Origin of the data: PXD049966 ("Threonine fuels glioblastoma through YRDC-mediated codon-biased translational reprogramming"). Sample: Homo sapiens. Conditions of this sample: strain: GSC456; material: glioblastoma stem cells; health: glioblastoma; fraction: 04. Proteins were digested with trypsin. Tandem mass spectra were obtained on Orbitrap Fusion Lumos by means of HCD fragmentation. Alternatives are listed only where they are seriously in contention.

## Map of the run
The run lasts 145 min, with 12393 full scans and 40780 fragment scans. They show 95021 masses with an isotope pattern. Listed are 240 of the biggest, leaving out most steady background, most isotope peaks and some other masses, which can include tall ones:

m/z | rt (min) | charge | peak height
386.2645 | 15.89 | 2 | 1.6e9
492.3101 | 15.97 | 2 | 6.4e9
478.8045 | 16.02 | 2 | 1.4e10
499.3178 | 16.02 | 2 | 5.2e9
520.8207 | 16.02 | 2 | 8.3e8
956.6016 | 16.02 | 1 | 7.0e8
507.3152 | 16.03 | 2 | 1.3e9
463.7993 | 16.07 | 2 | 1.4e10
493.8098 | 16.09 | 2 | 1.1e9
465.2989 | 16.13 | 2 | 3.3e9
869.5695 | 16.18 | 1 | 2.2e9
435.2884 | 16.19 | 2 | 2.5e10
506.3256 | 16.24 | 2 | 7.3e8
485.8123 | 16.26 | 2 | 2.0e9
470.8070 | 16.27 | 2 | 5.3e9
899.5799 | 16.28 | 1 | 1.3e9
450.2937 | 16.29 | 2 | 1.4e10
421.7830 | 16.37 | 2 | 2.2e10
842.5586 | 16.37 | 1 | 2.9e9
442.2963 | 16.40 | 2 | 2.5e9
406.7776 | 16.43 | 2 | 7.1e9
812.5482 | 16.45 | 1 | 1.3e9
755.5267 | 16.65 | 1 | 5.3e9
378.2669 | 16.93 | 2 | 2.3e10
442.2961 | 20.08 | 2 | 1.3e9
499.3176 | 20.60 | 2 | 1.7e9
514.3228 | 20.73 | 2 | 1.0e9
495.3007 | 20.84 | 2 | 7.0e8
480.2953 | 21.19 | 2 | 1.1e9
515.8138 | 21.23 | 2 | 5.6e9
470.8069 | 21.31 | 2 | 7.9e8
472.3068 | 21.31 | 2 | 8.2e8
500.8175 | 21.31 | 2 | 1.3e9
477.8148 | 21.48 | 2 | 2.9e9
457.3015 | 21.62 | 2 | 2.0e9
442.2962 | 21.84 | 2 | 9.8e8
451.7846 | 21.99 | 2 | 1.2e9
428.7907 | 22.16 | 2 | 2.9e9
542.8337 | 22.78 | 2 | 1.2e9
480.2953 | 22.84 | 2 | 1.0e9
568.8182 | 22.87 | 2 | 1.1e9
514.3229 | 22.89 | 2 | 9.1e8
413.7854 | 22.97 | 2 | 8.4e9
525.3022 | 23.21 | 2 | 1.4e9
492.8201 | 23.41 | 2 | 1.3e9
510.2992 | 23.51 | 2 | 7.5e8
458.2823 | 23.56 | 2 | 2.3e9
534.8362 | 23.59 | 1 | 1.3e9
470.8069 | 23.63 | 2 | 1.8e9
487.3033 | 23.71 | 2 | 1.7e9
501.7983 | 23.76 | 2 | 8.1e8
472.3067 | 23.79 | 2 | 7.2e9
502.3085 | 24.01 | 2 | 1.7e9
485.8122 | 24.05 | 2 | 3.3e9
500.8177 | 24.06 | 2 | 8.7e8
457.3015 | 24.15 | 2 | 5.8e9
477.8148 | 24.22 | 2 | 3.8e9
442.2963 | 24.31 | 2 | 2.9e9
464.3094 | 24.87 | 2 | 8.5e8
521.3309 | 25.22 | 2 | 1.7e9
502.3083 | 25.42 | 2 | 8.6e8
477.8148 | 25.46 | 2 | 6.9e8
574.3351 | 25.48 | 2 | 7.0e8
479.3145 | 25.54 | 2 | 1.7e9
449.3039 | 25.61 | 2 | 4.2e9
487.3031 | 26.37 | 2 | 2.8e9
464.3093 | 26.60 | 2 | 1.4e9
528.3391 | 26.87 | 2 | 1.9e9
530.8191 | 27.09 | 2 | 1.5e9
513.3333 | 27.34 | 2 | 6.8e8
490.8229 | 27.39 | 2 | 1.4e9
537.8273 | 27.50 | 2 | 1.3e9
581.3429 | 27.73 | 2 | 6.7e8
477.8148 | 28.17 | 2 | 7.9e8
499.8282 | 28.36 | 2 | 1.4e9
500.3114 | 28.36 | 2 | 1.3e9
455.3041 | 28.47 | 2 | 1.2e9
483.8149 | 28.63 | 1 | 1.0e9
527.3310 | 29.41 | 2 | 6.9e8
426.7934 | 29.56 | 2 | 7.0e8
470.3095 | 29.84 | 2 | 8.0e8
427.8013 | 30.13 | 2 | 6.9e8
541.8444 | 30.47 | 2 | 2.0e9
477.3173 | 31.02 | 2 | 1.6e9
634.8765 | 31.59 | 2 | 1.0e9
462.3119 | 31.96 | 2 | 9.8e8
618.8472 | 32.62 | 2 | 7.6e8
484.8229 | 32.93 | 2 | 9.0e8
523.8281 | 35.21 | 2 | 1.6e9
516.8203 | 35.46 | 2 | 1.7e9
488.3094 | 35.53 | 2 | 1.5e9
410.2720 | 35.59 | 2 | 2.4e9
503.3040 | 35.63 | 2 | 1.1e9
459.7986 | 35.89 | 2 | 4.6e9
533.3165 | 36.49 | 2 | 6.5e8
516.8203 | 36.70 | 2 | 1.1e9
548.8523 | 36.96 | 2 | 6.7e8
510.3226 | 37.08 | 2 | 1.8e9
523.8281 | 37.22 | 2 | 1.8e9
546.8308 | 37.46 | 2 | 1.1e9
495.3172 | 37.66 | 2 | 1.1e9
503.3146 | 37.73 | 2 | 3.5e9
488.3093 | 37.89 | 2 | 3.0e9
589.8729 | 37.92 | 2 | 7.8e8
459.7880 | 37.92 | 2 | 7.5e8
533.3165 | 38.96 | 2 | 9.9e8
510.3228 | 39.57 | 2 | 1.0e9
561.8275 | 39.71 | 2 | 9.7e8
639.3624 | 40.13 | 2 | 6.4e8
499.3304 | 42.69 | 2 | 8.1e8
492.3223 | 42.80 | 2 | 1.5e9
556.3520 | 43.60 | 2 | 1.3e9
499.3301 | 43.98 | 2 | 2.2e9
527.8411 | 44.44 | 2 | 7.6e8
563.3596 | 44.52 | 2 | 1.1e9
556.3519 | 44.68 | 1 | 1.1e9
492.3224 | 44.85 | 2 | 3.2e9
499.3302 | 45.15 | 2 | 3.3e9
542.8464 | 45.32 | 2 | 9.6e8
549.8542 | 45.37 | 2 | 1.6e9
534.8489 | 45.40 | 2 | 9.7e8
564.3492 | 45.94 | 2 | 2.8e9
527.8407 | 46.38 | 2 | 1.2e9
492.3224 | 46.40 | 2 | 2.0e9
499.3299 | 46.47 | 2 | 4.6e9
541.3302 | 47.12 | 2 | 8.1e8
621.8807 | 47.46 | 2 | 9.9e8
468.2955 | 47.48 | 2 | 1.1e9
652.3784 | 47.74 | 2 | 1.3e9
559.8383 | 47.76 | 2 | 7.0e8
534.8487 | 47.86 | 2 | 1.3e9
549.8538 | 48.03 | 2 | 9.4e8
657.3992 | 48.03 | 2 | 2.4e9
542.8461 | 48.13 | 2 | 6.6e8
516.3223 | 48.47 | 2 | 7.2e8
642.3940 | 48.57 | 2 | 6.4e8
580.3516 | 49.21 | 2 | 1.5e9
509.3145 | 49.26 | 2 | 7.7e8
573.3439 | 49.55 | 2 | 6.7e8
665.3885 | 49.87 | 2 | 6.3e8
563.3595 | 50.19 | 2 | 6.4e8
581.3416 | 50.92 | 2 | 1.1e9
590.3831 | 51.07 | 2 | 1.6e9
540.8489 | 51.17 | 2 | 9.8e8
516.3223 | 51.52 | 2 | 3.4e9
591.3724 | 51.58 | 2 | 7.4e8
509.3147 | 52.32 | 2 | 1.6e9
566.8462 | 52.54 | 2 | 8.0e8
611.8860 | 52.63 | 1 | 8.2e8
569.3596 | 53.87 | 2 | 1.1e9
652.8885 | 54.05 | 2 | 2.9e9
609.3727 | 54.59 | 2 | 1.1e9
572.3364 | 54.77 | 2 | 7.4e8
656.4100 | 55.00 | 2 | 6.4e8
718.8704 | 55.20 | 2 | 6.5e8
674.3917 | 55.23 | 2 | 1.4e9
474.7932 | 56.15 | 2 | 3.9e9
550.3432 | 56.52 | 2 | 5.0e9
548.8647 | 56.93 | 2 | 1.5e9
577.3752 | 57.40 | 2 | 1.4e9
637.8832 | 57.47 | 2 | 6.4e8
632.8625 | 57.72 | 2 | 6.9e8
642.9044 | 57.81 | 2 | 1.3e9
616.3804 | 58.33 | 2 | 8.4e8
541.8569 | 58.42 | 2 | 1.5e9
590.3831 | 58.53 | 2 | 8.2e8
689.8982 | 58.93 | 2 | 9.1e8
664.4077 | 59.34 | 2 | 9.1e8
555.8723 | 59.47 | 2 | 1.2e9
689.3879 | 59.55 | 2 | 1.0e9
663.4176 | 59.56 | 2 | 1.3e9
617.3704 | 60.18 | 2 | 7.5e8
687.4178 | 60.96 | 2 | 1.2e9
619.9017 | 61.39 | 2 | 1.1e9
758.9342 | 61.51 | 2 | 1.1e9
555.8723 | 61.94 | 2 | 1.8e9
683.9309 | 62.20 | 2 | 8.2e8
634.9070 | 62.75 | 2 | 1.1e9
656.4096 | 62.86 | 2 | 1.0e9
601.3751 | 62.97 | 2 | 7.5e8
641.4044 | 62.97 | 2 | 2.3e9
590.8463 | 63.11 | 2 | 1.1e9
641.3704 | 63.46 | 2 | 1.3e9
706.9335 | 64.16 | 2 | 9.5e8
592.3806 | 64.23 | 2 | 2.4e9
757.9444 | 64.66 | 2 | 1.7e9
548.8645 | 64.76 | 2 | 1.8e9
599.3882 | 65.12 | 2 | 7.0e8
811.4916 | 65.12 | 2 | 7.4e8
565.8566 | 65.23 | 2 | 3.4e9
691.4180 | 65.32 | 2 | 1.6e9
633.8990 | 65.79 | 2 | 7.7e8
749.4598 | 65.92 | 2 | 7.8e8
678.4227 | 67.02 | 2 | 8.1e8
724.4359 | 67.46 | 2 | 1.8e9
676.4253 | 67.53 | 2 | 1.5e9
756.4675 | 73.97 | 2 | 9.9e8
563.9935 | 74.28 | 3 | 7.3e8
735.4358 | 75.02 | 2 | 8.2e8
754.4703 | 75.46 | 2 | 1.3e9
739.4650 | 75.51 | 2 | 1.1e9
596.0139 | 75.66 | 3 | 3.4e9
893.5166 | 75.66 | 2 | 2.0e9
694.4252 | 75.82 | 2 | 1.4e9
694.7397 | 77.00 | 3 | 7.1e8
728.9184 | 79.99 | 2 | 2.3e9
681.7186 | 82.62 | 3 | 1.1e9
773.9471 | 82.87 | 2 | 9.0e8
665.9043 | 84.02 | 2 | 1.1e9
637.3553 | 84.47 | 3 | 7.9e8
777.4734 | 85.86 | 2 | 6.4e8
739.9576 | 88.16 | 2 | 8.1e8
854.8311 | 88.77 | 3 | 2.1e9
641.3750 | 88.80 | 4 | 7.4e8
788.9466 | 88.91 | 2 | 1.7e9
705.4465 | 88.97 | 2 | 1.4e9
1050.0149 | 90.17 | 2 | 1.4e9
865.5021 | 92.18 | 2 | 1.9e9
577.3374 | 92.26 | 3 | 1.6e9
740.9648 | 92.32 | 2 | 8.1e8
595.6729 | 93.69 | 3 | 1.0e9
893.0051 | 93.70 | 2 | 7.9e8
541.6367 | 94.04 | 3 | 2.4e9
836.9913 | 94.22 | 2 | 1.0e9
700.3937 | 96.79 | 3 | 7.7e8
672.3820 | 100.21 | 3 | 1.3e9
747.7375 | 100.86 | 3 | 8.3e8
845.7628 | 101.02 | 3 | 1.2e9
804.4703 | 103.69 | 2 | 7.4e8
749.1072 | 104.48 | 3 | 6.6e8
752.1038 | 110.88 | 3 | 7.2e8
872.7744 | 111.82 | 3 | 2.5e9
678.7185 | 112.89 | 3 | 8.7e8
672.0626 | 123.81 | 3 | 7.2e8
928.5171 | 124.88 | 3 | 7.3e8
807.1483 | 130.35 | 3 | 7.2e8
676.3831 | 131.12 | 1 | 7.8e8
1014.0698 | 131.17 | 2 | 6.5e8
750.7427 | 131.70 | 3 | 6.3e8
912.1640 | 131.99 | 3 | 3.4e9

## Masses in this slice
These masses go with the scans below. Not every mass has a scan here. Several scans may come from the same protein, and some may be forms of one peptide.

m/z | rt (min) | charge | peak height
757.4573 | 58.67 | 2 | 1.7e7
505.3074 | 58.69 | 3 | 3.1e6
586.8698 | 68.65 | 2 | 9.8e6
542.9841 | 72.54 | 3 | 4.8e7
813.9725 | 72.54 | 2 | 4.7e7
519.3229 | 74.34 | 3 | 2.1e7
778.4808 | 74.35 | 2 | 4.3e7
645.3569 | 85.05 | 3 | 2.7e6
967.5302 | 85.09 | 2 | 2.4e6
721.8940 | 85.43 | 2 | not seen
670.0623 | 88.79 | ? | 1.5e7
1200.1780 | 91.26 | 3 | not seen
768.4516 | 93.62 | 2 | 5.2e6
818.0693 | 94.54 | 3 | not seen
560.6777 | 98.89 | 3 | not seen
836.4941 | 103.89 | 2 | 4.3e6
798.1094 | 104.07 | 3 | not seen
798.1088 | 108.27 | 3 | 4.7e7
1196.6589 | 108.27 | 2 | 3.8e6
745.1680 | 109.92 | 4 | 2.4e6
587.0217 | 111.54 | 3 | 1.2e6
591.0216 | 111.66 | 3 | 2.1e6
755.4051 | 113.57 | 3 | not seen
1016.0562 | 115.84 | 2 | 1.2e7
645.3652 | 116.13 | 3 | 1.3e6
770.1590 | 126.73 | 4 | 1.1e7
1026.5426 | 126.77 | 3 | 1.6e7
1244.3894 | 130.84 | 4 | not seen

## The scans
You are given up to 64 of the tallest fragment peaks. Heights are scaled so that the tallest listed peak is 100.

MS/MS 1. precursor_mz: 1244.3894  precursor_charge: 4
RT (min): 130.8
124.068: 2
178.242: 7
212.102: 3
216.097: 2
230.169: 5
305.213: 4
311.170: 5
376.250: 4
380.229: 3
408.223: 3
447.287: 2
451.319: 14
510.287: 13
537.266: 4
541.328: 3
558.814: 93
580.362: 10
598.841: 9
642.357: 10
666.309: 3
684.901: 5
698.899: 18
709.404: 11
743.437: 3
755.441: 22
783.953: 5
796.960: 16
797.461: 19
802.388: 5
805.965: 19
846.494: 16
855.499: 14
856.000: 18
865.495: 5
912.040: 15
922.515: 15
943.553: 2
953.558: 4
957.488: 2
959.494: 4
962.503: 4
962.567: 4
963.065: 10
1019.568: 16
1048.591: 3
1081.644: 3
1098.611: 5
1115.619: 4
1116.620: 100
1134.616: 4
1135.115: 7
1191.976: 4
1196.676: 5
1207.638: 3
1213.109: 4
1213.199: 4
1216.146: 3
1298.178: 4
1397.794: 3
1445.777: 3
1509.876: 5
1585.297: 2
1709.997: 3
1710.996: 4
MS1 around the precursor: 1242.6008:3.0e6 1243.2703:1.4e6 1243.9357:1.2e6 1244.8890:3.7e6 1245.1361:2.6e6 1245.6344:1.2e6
Identified fragments:
212.102	int(PGG)
216.097	int(TN)
305.213	whole tag
311.170	int(PGGV)
376.250	b1
408.223	int(PPGGV)
447.287	b2
451.319	y1
510.287	y7++
537.266	int(PPGGVE)
541.328	b5++
558.814	y8++
580.362	y2
598.841	b6++
642.357	b7++
698.899	b8++
709.404	y3
755.441	b9++
796.960	b10-H2O++
797.461	b10-H2O++ iso1
805.965	b10++
846.494	b11-H2O++
855.499	b11++
856.000	b11++ iso1
865.495	y5
912.040	b12++
922.515	y6
953.558	b13-H2O++
962.567	b13++
963.065	b13++ iso1
1019.568	y7
1048.591	b15++
1081.644	b5
1098.611	y8-H2O
1116.620	y8
1134.616	b17++
1135.115	b17++ iso1
1196.676	b6
1207.638	b18-NH3++
1216.146	b18++
1445.777	y11
1509.876	b9
1709.997	b11
1710.996	b11 iso1
Candidates, best first:
1. [+304.2071]-AASK[+304.2071]DDSIITVLTGN[+0.9840]GDYYSSGNDLTNFTDIPPGGVEEK[+304.2071]	80%
2. [+304.2071]-AASK[+304.2071]DDSIITVLTGNGDYYSSGNDLTNFTDIPPGGVEEK[+304.2071] selected as M+1	5%
The 1 Da shift has two readings: isotope or deamidation.
Protein: Enoyl-CoA delta isomerase 2 (ECI2, O75521)

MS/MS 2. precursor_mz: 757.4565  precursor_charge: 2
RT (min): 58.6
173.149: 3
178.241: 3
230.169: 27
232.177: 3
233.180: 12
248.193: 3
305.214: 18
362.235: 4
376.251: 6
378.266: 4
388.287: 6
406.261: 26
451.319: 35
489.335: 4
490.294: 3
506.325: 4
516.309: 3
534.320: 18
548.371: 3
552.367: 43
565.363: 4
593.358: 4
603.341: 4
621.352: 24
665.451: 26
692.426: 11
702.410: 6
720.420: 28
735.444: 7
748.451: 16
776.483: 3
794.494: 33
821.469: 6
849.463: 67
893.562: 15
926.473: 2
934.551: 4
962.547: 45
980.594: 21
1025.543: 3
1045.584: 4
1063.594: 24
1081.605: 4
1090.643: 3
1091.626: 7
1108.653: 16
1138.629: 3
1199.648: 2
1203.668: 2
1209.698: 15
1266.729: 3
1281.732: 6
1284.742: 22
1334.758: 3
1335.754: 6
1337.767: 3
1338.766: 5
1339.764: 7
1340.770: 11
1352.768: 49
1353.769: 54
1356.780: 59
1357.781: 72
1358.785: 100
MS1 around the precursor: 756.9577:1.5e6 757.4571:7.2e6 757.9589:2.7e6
Identified fragments:
305.214	whole tag
378.266	a1
406.261	b1
451.319	y1
506.325	a2
516.309	b2-H2O
534.320	b2
552.367	y2
593.358	a3
603.341	b3-H2O
621.352	b3
665.451	y3
692.426	a4
702.410	b4-H2O
720.420	b4
748.451	prec-H2O++
776.483	y4-H2O
794.494	y4
821.469	a5
849.463	b5
893.562	y5
934.551	a6
962.547	b6
980.594	y6
1045.584	b7-H2O
1063.594	b7
1090.643	y7-H2O
1091.626	y7-NH3
1108.653	y7
Candidates, best first:
1. [+304.2071]-TQSVEITK[+304.2071]	99%
Protein: CD2-associated protein (CD2AP, Q9Y5K6)

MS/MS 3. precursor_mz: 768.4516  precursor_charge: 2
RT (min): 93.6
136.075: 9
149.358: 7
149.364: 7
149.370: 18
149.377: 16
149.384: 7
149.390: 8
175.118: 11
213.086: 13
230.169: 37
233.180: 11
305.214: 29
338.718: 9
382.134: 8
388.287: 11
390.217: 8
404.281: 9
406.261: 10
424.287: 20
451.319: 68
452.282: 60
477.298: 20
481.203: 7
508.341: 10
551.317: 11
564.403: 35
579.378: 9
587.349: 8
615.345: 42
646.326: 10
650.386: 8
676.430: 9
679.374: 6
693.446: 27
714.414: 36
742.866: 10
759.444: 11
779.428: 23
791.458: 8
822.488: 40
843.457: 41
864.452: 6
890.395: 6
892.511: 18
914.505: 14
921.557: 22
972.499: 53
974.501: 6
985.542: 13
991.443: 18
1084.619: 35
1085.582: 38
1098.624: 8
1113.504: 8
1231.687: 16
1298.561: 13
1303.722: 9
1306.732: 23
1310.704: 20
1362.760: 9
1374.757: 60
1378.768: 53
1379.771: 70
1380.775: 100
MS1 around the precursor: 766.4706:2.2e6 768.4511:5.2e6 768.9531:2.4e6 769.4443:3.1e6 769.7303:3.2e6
Identified fragments:
136.075	immonium Y
305.214	whole tag
424.287	a1
451.319	y1
452.282	b1
564.403	y2
587.349	a2
615.345	b2
693.446	y3
714.414	b3
759.444	prec-H2O++
822.488	y4
843.457	b4
921.557	y5
972.499	b5
1084.619	y6
1085.582	b6
Candidates, best first:
1. [+304.2071]-FYVEELK[+304.2071]	99%
Protein: Pre-mRNA-processing factor 40 homolog B (PRPF40B, Q6NWY9)

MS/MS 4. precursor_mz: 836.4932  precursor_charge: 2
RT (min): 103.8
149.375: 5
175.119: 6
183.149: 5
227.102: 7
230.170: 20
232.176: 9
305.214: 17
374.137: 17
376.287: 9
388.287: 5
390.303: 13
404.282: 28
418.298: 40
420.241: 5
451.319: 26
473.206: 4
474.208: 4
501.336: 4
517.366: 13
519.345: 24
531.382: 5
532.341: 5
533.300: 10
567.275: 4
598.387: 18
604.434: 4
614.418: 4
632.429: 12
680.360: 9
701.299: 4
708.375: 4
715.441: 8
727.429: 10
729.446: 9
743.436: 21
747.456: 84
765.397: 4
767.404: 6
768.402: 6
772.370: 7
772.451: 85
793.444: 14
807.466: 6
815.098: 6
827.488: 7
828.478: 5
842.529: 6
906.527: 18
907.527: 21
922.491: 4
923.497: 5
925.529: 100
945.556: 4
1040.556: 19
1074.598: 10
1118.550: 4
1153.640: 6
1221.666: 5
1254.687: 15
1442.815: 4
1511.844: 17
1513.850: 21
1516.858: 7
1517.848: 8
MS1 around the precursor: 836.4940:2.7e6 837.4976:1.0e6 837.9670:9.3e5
Identified fragments:
305.214	whole tag
390.303	a1
418.298	b1
451.319	y1
501.336	b2-H2O
519.345	b2
598.387	y2
604.434	a3
614.418	b3-H2O
632.429	b3
727.429	y3
729.446	b4-H2O
747.456	b4
827.488	prec-H2O++
828.478	y4
907.527	y5-H2O
925.529	y5
945.556	b6
1040.556	y6
1074.598	b7
1153.640	y7
1221.666	b8
1254.687	y8
Candidates, best first:
1. [+304.2071]-LTIDPTEFK[+304.2071]	99%
Protein: Coatomer subunit alpha (COPA, P53621)

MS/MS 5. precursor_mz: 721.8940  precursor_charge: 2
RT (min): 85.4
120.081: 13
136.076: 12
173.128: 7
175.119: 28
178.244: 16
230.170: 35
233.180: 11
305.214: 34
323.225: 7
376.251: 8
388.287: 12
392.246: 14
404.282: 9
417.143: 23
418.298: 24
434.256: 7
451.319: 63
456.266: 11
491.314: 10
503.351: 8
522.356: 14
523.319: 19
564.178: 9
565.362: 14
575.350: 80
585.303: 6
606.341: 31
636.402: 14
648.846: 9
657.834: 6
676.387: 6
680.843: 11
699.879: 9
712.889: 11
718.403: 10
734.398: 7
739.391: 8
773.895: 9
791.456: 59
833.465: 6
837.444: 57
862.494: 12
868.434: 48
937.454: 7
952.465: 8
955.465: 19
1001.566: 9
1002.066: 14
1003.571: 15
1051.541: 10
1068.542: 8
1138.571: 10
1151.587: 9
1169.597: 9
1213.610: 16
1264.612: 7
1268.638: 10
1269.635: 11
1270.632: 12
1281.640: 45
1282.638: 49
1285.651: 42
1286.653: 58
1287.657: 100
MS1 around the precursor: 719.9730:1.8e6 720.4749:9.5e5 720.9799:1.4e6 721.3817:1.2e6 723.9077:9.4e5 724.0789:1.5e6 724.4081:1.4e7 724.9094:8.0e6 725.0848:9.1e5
Identified fragments:
120.081	immonium F
175.119	y1
305.214	whole tag
392.246	b1
491.314	b2
575.350	y5
606.341	b3
712.889	prec-H2O++
837.444	y7
868.434	b5
937.454	b6-H2O
952.465	y8
955.465	b6
1051.541	y9
1068.542	b7
1151.587	b8-H2O
1169.597	b8
Candidates, best first:
1. [+304.2071]-SVDFDSLTVR	99%
Protein: CD2-associated protein (CD2AP, Q9Y5K6)

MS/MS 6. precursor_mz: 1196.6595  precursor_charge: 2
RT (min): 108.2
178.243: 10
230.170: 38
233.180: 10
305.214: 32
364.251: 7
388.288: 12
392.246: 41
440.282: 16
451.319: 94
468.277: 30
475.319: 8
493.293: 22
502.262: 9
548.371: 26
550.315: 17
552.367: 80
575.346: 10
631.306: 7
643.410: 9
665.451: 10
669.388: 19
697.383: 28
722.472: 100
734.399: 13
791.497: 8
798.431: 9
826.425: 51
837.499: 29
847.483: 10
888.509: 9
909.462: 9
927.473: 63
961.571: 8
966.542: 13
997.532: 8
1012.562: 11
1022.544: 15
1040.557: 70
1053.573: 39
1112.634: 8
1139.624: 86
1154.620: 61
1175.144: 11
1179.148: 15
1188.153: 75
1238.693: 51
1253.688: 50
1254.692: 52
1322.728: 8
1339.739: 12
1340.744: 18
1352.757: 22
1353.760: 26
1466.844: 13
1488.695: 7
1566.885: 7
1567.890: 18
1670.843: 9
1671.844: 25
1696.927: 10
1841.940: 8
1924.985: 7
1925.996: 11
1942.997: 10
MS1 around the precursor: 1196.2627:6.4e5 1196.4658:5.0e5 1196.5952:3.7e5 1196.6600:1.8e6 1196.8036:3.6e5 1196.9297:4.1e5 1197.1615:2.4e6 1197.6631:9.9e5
Identified fragments:
305.214	whole tag
364.251	a1
392.246	b1
451.319	y1
493.293	b2
550.315	b3
552.367	y2
665.451	y3
669.388	a4
697.383	b4
722.472	y4
798.431	a5
826.425	b5
837.499	y5
909.462	b6-H2O
927.473	b6
966.542	y6
1012.562	a7
1022.544	b7-H2O
1040.557	b7
1053.573	y7
1139.624	b8
1154.620	y8
1188.153	prec-NH3++
1238.693	b9
1253.688	y9
1254.692	y9 iso1
1339.739	b10
1340.744	b10 iso1
1352.757	y10
1353.760	y10 iso1
1566.885	y12
1670.843	b13
Candidates, best first:
1. [+304.2071]-STGFETLVVTSEDGITK[+304.2071]	99%
Protein: Enoyl-CoA delta isomerase 2 (ECI2, O75521)

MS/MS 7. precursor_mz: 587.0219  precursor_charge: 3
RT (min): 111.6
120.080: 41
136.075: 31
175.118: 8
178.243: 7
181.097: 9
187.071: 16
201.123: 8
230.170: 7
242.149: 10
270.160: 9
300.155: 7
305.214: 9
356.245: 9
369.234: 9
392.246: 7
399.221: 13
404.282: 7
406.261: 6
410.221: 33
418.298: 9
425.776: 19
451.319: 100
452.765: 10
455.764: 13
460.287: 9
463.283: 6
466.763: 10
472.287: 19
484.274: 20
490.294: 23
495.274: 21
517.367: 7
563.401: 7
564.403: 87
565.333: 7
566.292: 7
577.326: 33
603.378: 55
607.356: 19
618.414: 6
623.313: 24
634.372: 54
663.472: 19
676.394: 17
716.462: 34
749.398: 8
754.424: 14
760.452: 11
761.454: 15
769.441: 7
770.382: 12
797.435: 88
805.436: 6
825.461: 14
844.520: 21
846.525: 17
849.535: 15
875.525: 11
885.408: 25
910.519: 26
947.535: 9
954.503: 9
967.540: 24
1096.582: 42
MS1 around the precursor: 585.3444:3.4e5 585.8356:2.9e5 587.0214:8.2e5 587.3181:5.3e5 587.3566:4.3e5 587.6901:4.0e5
Identified fragments:
136.075	immonium Y
300.155	int(LGE)
305.214	whole tag
392.246	b1
399.221	int(LGEV)
451.319	y1
564.403	y2
634.372	b3
663.472	y3
769.441	a4
797.435	b4
849.535	y5
910.519	b5
967.540	b6
1096.582	b7
Candidates, best first:
1. [+304.2071]-SLEYLGEVLK[+304.2071]	99%
Protein: Protein MMS22-like (MMS22L, Q6ZRQ5)

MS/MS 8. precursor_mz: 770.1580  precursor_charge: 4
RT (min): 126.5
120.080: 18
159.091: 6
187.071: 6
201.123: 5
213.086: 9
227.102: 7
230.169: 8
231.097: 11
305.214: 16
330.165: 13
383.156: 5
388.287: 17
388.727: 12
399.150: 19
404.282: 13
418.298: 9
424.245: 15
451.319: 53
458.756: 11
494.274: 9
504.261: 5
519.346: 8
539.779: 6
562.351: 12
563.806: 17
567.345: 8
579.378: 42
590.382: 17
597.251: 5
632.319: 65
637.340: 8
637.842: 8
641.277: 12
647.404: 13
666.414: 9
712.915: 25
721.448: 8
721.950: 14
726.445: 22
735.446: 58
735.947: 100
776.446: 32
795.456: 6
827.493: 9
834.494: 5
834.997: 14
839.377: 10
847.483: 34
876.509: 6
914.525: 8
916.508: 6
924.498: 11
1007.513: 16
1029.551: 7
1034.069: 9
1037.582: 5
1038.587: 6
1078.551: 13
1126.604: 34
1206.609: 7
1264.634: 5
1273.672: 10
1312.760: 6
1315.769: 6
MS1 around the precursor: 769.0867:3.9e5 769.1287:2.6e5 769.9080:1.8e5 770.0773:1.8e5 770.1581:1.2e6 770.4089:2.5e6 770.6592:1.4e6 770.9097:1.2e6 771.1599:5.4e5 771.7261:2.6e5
Identified fragments:
120.080	immonium F
305.214	whole tag
330.165	int(VTE)
418.298	b1
451.319	y1
519.346	b2
562.351	y2-NH3
563.806	y7++
579.378	y2
590.382	b3
637.340	y8++
637.842	y8++ iso1
647.404	b4
726.445	y3
776.446	b5
827.493	y4
847.483	b6
914.525	y5
1007.513	b7
1029.551	y6
1078.551	b8
1126.604	y7
1206.609	b9
1273.672	y8
Candidates, best first:
1. [+304.2071]-LTAGEAC[+57.0215]AQGLVTEVFPDSTFQK[+304.2071]	99%
Protein: Enoyl-CoA delta isomerase 2 (ECI2, O75521)

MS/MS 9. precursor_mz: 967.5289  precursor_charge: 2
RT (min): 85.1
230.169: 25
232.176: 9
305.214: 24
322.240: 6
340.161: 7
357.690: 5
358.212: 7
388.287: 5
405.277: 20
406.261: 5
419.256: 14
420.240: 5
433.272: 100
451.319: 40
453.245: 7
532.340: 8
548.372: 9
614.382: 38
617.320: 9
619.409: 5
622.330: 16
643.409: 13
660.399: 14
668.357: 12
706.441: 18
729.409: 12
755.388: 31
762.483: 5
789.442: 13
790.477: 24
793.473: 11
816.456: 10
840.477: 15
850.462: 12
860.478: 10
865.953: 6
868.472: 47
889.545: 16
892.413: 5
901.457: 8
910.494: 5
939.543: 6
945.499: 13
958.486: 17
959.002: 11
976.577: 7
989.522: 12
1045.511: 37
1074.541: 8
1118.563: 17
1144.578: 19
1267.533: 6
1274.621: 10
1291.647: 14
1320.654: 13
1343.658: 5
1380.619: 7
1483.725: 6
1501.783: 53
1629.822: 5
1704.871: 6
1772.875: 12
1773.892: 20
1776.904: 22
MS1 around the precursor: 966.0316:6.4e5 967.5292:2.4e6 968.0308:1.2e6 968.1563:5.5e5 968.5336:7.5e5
Identified fragments:
305.214	whole tag
358.212	int(PLF)
405.277	a1
433.272	b1
451.319	y1
614.382	y2
643.409	b3
729.409	y3
762.483	a4
790.477	b4
889.545	b5
901.457	y5
958.486	y6
976.577	b6
1045.511	y7
1144.578	y8
1274.621	y9-NH3
1291.647	y9
1483.725	b11
1501.783	y11
Candidates, best first:
1. [+304.2071]-QPLFVSGGDDYK[+304.2071]	99%
Protein: Coatomer subunit alpha (COPA, P53621)

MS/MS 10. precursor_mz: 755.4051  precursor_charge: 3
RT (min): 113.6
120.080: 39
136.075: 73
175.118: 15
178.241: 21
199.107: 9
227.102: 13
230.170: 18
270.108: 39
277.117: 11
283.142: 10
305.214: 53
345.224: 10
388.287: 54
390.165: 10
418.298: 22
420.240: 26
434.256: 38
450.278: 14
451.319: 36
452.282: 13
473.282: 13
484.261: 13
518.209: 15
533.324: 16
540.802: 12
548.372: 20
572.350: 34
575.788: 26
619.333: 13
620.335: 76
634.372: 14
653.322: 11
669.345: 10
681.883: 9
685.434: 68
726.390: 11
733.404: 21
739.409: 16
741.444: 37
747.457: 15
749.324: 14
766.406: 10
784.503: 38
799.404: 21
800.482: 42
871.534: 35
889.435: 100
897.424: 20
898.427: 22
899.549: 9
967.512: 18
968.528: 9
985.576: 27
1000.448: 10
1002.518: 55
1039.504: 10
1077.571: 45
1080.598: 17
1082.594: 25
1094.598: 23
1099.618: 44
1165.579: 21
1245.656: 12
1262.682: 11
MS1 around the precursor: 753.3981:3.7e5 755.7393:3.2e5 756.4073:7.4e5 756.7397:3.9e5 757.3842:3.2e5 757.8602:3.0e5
Identified fragments:
136.075	immonium Y
175.118	y1
270.108	int(PGD)
305.214	whole tag
345.224	y3
434.256	b1
473.282	y4
572.350	y5
620.335	b2
685.434	y6
784.503	y7
871.534	y8
889.435	b5
985.576	y9
1002.518	b6
1082.594	y10-NH3
1099.618	y10
1165.579	b7
1245.656	y11-NH3
1262.682	y11
Candidates, best first:
1. [+304.2071]-EWPGDLYNNSVIVQAVR	99%
Protein: Vacuolar protein sorting-associated protein 41 homolog (VPS41, P49754)

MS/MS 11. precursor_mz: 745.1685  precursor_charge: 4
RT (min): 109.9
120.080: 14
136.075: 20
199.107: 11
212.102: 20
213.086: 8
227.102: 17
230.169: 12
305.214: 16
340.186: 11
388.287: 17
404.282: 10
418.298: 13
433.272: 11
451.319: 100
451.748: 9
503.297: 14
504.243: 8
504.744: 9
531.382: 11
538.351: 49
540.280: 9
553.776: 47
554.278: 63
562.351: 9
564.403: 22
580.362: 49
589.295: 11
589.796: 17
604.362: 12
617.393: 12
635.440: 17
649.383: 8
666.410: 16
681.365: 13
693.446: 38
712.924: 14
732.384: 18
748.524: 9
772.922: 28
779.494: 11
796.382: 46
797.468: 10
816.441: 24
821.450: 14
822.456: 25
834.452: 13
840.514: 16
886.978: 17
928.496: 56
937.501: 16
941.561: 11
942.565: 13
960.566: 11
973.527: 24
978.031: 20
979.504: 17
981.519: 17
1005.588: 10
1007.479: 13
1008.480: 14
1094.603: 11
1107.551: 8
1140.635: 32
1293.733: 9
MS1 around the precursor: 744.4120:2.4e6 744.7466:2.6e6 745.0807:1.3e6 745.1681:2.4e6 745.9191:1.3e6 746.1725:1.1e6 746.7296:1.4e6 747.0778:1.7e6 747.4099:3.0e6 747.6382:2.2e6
Identified fragments:
136.075	immonium Y
305.214	whole tag
340.186	int(PEL)
404.282	b1
451.319	y1
503.297	y6++
538.351	y2
649.383	y3-NH3
666.410	y3
772.922	b12++
779.494	y4
822.456	b13++
834.452	y12-NH3++
886.978	b14++
928.496	b15-H2O++
937.501	b15++
942.565	b7-H2O
960.566	b7
978.031	b16-H2O++
1005.588	y6
1293.733	b10
Candidates, best first:
1. [+304.2071]-VALSGLDVYAHNVETVPELQSK[+304.2071]	98%
Protein: Lipoyl synthase, mitochondrial (LIAS, O43766)
Probably co-isolated: [+304.2071]-QM[+15.9949]TDPNVALTFLEK[+304.2071], 3+, precursor 744.41. Ions: y2 580.362, y3 693.446, b4 796.382, y4 840.514, y5 941.561, b6 1007.479

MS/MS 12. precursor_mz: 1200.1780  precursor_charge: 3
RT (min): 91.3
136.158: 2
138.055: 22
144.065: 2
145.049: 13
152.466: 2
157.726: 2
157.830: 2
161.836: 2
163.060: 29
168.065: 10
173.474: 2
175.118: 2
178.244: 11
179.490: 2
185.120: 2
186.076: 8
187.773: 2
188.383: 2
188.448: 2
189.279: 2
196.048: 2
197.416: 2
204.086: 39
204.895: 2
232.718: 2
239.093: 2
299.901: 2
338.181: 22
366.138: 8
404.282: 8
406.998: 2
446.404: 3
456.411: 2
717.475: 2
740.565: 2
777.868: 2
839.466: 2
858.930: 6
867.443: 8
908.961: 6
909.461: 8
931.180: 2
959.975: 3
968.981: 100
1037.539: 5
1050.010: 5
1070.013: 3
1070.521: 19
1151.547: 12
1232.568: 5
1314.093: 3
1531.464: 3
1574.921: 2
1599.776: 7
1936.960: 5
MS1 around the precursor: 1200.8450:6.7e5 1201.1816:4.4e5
Identified fragments: none
Candidates, best first: no confident match

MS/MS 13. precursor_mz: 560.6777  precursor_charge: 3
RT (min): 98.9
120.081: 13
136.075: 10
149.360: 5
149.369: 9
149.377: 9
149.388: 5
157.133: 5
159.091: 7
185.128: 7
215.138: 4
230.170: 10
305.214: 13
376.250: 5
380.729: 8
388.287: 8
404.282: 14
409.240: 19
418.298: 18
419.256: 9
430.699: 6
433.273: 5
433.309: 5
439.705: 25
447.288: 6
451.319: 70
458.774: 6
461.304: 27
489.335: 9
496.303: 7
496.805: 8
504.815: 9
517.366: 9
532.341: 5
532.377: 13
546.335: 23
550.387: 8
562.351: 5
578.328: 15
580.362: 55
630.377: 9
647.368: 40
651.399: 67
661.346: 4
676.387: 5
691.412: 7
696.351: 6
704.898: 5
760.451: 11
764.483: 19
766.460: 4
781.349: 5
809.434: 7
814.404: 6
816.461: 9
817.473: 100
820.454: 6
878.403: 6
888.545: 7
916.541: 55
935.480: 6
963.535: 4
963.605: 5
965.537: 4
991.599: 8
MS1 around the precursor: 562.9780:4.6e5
Identified fragments:
157.133	int(LA-CO)
185.128	int(LA)
305.214	whole tag
419.256	b1
433.309	y1-H2O
451.319	y1
532.341	b2
562.351	y2-H2O
580.362	y2
647.368	b3
651.399	y3
760.451	b4
764.483	y4
817.473	b5
888.545	a6
916.541	b6
Candidates, best first:
1. [+304.2071]-NLDIGVLAEK[+304.2071]	99%
Protein: Protein MMS22-like (MMS22L, Q6ZRQ5)

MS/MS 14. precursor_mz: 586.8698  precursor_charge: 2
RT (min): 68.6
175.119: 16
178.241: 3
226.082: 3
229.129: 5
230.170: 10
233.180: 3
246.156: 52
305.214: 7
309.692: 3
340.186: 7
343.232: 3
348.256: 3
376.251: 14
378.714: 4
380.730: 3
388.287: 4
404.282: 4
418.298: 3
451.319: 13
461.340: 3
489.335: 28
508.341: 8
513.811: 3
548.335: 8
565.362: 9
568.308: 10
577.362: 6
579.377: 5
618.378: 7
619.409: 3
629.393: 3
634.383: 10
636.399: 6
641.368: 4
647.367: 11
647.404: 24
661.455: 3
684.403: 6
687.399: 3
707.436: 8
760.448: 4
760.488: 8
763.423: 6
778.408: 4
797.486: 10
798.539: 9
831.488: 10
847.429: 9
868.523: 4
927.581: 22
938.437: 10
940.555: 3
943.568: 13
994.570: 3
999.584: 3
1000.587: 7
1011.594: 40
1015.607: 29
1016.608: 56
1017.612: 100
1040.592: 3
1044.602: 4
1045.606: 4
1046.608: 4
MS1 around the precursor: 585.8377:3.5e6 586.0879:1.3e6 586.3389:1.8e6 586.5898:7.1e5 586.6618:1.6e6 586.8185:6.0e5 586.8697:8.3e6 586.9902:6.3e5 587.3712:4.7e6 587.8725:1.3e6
Identified fragments:
175.119	y1
229.129	y2-NH3
246.156	y2
305.214	whole tag
340.186	int(PLE)
348.256	a1
376.251	b1
461.340	a2
489.335	b2
568.308	y5-NH3
684.403	y6
797.486	y7
798.539	b5
927.581	b6
Candidates, best first:
1. [+304.2071]-AIVPLEAR	98%
Protein: Transcription elongation regulator 1 (TCERG1, O14776)

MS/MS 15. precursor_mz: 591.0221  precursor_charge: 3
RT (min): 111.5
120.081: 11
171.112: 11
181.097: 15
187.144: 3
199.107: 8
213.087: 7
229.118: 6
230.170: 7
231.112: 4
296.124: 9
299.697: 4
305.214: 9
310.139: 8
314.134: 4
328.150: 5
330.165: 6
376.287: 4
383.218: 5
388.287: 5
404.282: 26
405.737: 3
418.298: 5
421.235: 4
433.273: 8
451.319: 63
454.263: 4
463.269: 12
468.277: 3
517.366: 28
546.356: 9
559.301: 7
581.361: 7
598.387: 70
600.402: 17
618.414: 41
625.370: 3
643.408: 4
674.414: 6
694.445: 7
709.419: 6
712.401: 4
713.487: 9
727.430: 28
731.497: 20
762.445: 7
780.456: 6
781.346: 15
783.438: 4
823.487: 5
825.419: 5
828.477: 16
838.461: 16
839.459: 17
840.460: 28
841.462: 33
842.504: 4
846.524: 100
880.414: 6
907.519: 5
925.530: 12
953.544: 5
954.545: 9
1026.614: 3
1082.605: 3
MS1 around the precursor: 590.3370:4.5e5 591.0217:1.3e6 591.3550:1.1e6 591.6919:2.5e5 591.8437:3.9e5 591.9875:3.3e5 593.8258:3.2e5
Against scan 4, this peptide measures about 99.07 Da heavier. Recurring here: scan 4's y1, y2, y3, y4 and y5. Shifted by that mass: scan 4's b1 to 517.366 (b2 here), b2 to 618.414 (b3 here), b3 to 731.497 (b4 here), b4 to 846.524 (b5 here).
Identified fragments:
120.081	immonium F
171.112	int(PT-CO)
181.097	int(PT-H2O)
199.107	int(PT)
213.087	int(DP)
229.118	int(ID)
296.124	int(DPT-H2O)
299.697	y2++
305.214	whole tag
310.139	int(PTE-H2O)
314.134	int(DPT)
328.150	int(PTE)
330.165	int(TID)
376.287	a1
404.282	b1
405.737	y4-H2O++
451.319	y1
454.263	y5-H2O++
463.269	y5++
517.366	b2
581.361	y2-NH3
598.387	y2
600.402	b3-H2O
618.414	b3
709.419	y3-H2O
713.487	b4-H2O
727.430	y3
731.497	b4
828.477	y4
846.524	b5
907.519	y5-H2O
925.530	y5
1026.614	b7-H2O
Candidates, best first:
1. [+304.2071]-VLTIDPTEFK[+304.2071]	99%
Protein: Coatomer subunit alpha (COPA, P53621)

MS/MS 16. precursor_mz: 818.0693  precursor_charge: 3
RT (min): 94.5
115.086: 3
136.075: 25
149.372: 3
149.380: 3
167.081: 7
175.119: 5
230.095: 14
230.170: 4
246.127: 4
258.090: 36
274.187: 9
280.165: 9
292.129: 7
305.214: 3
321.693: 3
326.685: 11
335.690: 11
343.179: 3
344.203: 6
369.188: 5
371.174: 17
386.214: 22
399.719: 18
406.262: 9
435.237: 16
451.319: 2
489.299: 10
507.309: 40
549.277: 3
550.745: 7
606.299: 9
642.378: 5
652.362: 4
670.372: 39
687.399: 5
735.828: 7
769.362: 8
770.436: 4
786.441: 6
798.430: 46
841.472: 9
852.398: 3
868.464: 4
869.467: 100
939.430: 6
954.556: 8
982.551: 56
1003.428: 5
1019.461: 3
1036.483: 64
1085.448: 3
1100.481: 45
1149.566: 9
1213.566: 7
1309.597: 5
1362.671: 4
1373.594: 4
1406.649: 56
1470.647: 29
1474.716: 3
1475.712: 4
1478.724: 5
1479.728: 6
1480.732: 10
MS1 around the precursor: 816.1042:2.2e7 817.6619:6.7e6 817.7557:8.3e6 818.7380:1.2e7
Identified fragments:
136.075	immonium Y
175.119	y1
230.095	int(PC[+57.0215]-CO)
258.090	int(PC[+57.0215])
292.129	int(YQ)
305.214	whole tag
369.188	y3-NH3
371.174	int(LPC[+57.0215])
386.214	y3
406.262	b1
489.299	b2-H2O
507.309	b2
549.277	y4
550.745	y9++
606.299	y5
642.378	a3
652.362	b3-H2O
670.372	b3
735.828	y12++
769.362	y6
770.436	a4
798.430	b4
841.472	a5
852.398	y7-CH4SO
869.467	b5
939.430	y8-CH4SO
954.556	a6
982.551	b6
1003.428	y8
1036.483	y9-CH4SO
1100.481	y9
1149.566	y10-CH4SO
1213.566	y10
1309.597	y11-CH4SO
1373.594	y11
1406.649	y12-CH4SO
1470.647	y12
Candidates, best first:
1. [+304.2071]-TTYQALPC[+57.0215]LPSM[+15.9949]YGYPNR	99%
Protein: Coatomer subunit alpha (COPA, P53621)

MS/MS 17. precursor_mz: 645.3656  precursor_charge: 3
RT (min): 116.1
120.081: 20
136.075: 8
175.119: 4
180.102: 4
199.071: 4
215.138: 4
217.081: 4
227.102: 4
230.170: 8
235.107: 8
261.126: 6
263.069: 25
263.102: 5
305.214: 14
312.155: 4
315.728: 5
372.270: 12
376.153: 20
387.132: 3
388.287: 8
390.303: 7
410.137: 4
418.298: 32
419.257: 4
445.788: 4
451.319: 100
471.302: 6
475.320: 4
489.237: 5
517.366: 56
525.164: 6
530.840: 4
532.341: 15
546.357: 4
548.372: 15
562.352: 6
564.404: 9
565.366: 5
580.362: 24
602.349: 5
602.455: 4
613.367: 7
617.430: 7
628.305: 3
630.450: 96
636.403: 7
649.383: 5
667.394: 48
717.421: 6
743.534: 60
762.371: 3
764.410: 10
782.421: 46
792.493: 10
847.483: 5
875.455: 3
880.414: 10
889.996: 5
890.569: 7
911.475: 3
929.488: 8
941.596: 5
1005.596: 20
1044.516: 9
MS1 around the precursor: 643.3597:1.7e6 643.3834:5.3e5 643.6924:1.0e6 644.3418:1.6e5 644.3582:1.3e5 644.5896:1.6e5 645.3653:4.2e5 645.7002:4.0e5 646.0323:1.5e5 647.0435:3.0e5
Identified fragments:
120.081	immonium F
199.071	int(SE-H2O)
217.081	int(SE)
235.107	int(DF-CO)
261.126	int(LM[+15.9949])
263.069	int(M[+15.9949]D)
263.102	int(DF)
305.214	whole tag
376.153	int(LM[+15.9949]D)
390.303	a1
410.137	int(M[+15.9949]DF)
418.298	b1
451.319	y1
489.237	int(LLM[+15.9949]D)
517.366	b2
525.164	int(M[+15.9949]DFD)
562.352	y2-H2O
580.362	y2
602.455	a3
630.450	b3
649.383	y3-H2O
667.394	y3
743.534	b4
764.410	y4-H2O
782.421	y4
890.569	b5
911.475	y5-H2O
929.488	y5
941.596	b6-CH4SO
1005.596	b6
1044.516	y6
Candidates, best first:
1. [+304.2071]-IVLLM[+15.9949]DFDSEK[+304.2071]	99%
Protein: Vacuolar protein sorting-associated protein 41 homolog (VPS41, P49754)

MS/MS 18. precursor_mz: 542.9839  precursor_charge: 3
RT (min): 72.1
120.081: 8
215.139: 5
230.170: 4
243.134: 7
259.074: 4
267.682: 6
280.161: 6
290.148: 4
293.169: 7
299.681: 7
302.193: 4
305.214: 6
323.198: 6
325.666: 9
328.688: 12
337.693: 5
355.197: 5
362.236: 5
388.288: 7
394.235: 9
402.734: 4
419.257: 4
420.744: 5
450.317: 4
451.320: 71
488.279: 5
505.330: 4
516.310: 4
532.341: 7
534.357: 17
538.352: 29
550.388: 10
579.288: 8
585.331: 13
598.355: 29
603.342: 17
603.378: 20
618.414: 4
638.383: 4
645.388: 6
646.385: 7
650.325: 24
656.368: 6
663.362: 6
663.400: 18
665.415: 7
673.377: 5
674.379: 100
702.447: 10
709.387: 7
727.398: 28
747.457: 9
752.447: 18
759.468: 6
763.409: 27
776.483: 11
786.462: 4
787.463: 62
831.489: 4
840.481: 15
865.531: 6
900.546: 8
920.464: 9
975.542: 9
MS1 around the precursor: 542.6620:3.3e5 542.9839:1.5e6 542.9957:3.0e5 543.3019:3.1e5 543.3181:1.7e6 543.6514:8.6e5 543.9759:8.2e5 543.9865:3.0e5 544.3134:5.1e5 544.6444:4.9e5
Identified fragments:
215.139	int(LE-CO)
243.134	int(LE)
267.682	y2-CH4SO++
299.681	y2++
305.214	whole tag
355.197	y3-H2O++
362.236	b1
420.744	y4++
451.320	y1
516.310	b3
534.357	y2-CH4SO
585.331	b4-H2O
598.355	y2
603.342	b4
646.385	a5
656.368	b5-H2O
663.400	y3-CH4SO
674.379	b5
709.387	y3-H2O
727.398	y3
759.468	a6
776.483	y4-CH4SO
787.463	b6
840.481	y4
900.546	b7
Candidates, best first:
1. [+304.2071]-GPGSAILEM[+15.9949]K[+304.2071]	99%
Protein: Vacuolar protein sorting-associated protein 41 homolog (VPS41, P49754)

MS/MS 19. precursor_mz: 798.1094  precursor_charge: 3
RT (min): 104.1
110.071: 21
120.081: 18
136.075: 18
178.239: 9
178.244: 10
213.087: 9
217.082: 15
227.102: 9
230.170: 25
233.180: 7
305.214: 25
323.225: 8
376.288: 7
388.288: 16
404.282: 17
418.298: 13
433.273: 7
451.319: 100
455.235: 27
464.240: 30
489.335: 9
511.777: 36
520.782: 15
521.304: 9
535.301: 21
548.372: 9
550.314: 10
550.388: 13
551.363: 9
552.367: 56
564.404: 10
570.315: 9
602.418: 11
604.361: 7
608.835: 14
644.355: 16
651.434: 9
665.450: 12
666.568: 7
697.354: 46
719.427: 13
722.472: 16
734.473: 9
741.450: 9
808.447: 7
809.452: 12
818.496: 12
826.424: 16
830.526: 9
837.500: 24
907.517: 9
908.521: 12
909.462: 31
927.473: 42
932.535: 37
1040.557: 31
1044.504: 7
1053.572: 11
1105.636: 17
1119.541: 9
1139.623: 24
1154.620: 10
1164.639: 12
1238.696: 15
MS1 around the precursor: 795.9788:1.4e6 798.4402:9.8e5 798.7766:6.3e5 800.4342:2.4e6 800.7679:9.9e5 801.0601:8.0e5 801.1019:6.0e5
Same neutral mass as scan 6, at another charge, but 4 min earlier. The peaks in common include that scan's b9, y1, y2, y3, y4, y5, y7 and y8.
Identified fragments:
120.081	immonium F
305.214	whole tag
451.319	y1
550.314	b3
552.367	y2
665.450	y3
722.472	y4
826.424	b5
837.500	y5
909.462	b6-H2O
927.473	b6
1040.557	b7
1053.572	y7
1139.623	b8
1154.620	y8
1238.696	b9
Candidates, best first:
1. [+304.2071]-STGFETLVVTSEDGITK[+304.2071]	99%
Protein: Enoyl-CoA delta isomerase 2 (ECI2, O75521)

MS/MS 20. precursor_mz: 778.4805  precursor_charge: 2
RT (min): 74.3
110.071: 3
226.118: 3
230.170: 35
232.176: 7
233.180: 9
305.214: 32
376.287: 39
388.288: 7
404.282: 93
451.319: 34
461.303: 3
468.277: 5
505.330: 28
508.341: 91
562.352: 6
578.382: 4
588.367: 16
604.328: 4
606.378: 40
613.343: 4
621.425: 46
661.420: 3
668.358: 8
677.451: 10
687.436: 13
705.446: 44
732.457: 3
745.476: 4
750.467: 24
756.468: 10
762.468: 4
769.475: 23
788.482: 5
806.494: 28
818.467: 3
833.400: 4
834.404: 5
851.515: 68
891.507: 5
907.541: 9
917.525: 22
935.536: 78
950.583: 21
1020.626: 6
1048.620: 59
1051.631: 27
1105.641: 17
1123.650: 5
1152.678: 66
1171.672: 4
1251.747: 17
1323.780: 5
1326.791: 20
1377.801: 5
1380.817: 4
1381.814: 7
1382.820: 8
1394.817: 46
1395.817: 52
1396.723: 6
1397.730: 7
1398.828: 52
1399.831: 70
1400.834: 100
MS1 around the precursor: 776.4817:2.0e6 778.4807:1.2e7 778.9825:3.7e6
Identified fragments:
305.214	whole tag
376.287	a1
404.282	b1
451.319	y1
505.330	b2
508.341	y2
578.382	a3
588.367	b3-H2O
606.378	b3
621.425	y3
677.451	a4
687.436	b4-H2O
705.446	b4
732.457	y4-H2O
750.467	y4
769.475	prec-H2O++
788.482	b5-H2O
806.494	b5
851.515	y5
907.541	a6
917.525	b6-H2O
935.536	b6
950.583	y6
1020.626	a7
1048.620	b7
1051.631	y7
1105.641	b8
1152.678	y8
Candidates, best first:
1. [+304.2071]-VTTVTEIGK[+304.2071]	99%
Protein: Coatomer subunit alpha (COPA, P53621)

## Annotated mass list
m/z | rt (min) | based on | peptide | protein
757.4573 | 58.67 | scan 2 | [+304.2071]-TQSVEITK[+304.2071] | CD2AP
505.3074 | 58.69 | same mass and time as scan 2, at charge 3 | [+304.2071]-TQSVEITK[+304.2071] | CD2AP
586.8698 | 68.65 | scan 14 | [+304.2071]-AIVPLEAR | TCERG1
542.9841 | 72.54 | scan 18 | [+304.2071]-GPGSAILEM[+15.9949]K[+304.2071] | VPS41
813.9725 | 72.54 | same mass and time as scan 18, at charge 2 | [+304.2071]-GPGSAILEM[+15.9949]K[+304.2071] | VPS41
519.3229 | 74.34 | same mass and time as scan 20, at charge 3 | [+304.2071]-VTTVTEIGK[+304.2071] | COPA
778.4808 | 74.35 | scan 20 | [+304.2071]-VTTVTEIGK[+304.2071] | COPA
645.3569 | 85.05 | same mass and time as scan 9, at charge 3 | [+304.2071]-QPLFVSGGDDYK[+304.2071] | COPA
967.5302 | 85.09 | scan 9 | [+304.2071]-QPLFVSGGDDYK[+304.2071] | COPA
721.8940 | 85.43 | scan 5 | [+304.2071]-SVDFDSLTVR | CD2AP
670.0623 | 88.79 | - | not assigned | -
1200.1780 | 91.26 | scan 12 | not assigned | -
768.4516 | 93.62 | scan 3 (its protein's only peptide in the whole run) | [+304.2071]-FYVEELK[+304.2071] | PRPF40B (rests on one peptide)
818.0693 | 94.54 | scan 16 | [+304.2071]-TTYQALPC[+57.0215]LPSM[+15.9949]YGYPNR | COPA
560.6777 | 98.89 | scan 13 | [+304.2071]-NLDIGVLAEK[+304.2071] | MMS22L
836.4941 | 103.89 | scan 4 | [+304.2071]-LTIDPTEFK[+304.2071] | COPA
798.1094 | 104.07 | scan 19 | [+304.2071]-STGFETLVVTSEDGITK[+304.2071] | ECI2
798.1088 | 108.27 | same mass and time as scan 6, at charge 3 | [+304.2071]-STGFETLVVTSEDGITK[+304.2071] | ECI2
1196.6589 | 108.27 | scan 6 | [+304.2071]-STGFETLVVTSEDGITK[+304.2071] | ECI2
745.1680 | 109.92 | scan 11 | [+304.2071]-VALSGLDVYAHNVETVPELQSK[+304.2071] | LIAS
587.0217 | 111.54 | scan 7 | [+304.2071]-SLEYLGEVLK[+304.2071] | MMS22L
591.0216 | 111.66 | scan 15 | [+304.2071]-VLTIDPTEFK[+304.2071] | COPA
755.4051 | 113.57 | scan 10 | [+304.2071]-EWPGDLYNNSVIVQAVR | VPS41
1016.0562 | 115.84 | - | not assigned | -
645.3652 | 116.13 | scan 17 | [+304.2071]-IVLLM[+15.9949]DFDSEK[+304.2071] | VPS41
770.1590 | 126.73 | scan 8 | [+304.2071]-LTAGEAC[+57.0215]AQGLVTEVFPDSTFQK[+304.2071] | ECI2
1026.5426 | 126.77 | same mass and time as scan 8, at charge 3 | [+304.2071]-LTAGEAC[+57.0215]AQGLVTEVFPDSTFQK[+304.2071] | ECI2
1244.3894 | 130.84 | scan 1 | [+304.2071]-AASK[+304.2071]DDSIITVLTGN[+0.9840]GDYYSSGNDLTNFTDIPPGGVEEK[+304.2071] (uncertain) | ECI2

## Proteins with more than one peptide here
- Scans 1, 6, 8 and 19: 3 peptides of Enoyl-CoA delta isomerase 2 (ECI2, O75521). These scans cover residues 136-152, 178-216 and 306-328 of its 394 residues.
- Scans 2 and 5: 2 peptides of CD2-associated protein (CD2AP, Q9Y5K6). These scans cover residues 254-261 and 458-467 of its 639 residues.
- Scans 4, 9, 15, 16 and 20: 5 peptides of Coatomer subunit alpha (COPA, P53621). These scans cover residues 63-74, 589-598, 968-985 and 1203-1211 of its 1224 residues.
- Scans 7 and 13: 2 peptides of Protein MMS22-like (MMS22L, Q6ZRQ5). These scans cover residues 585-594 and 915-924 of its 1243 residues.
- Scans 10, 17 and 18: 3 peptides of Vacuolar protein sorting-associated protein 41 homolog (VPS41, P49754). These scans cover residues 482-498, 556-566 and 844-853 of its 854 residues.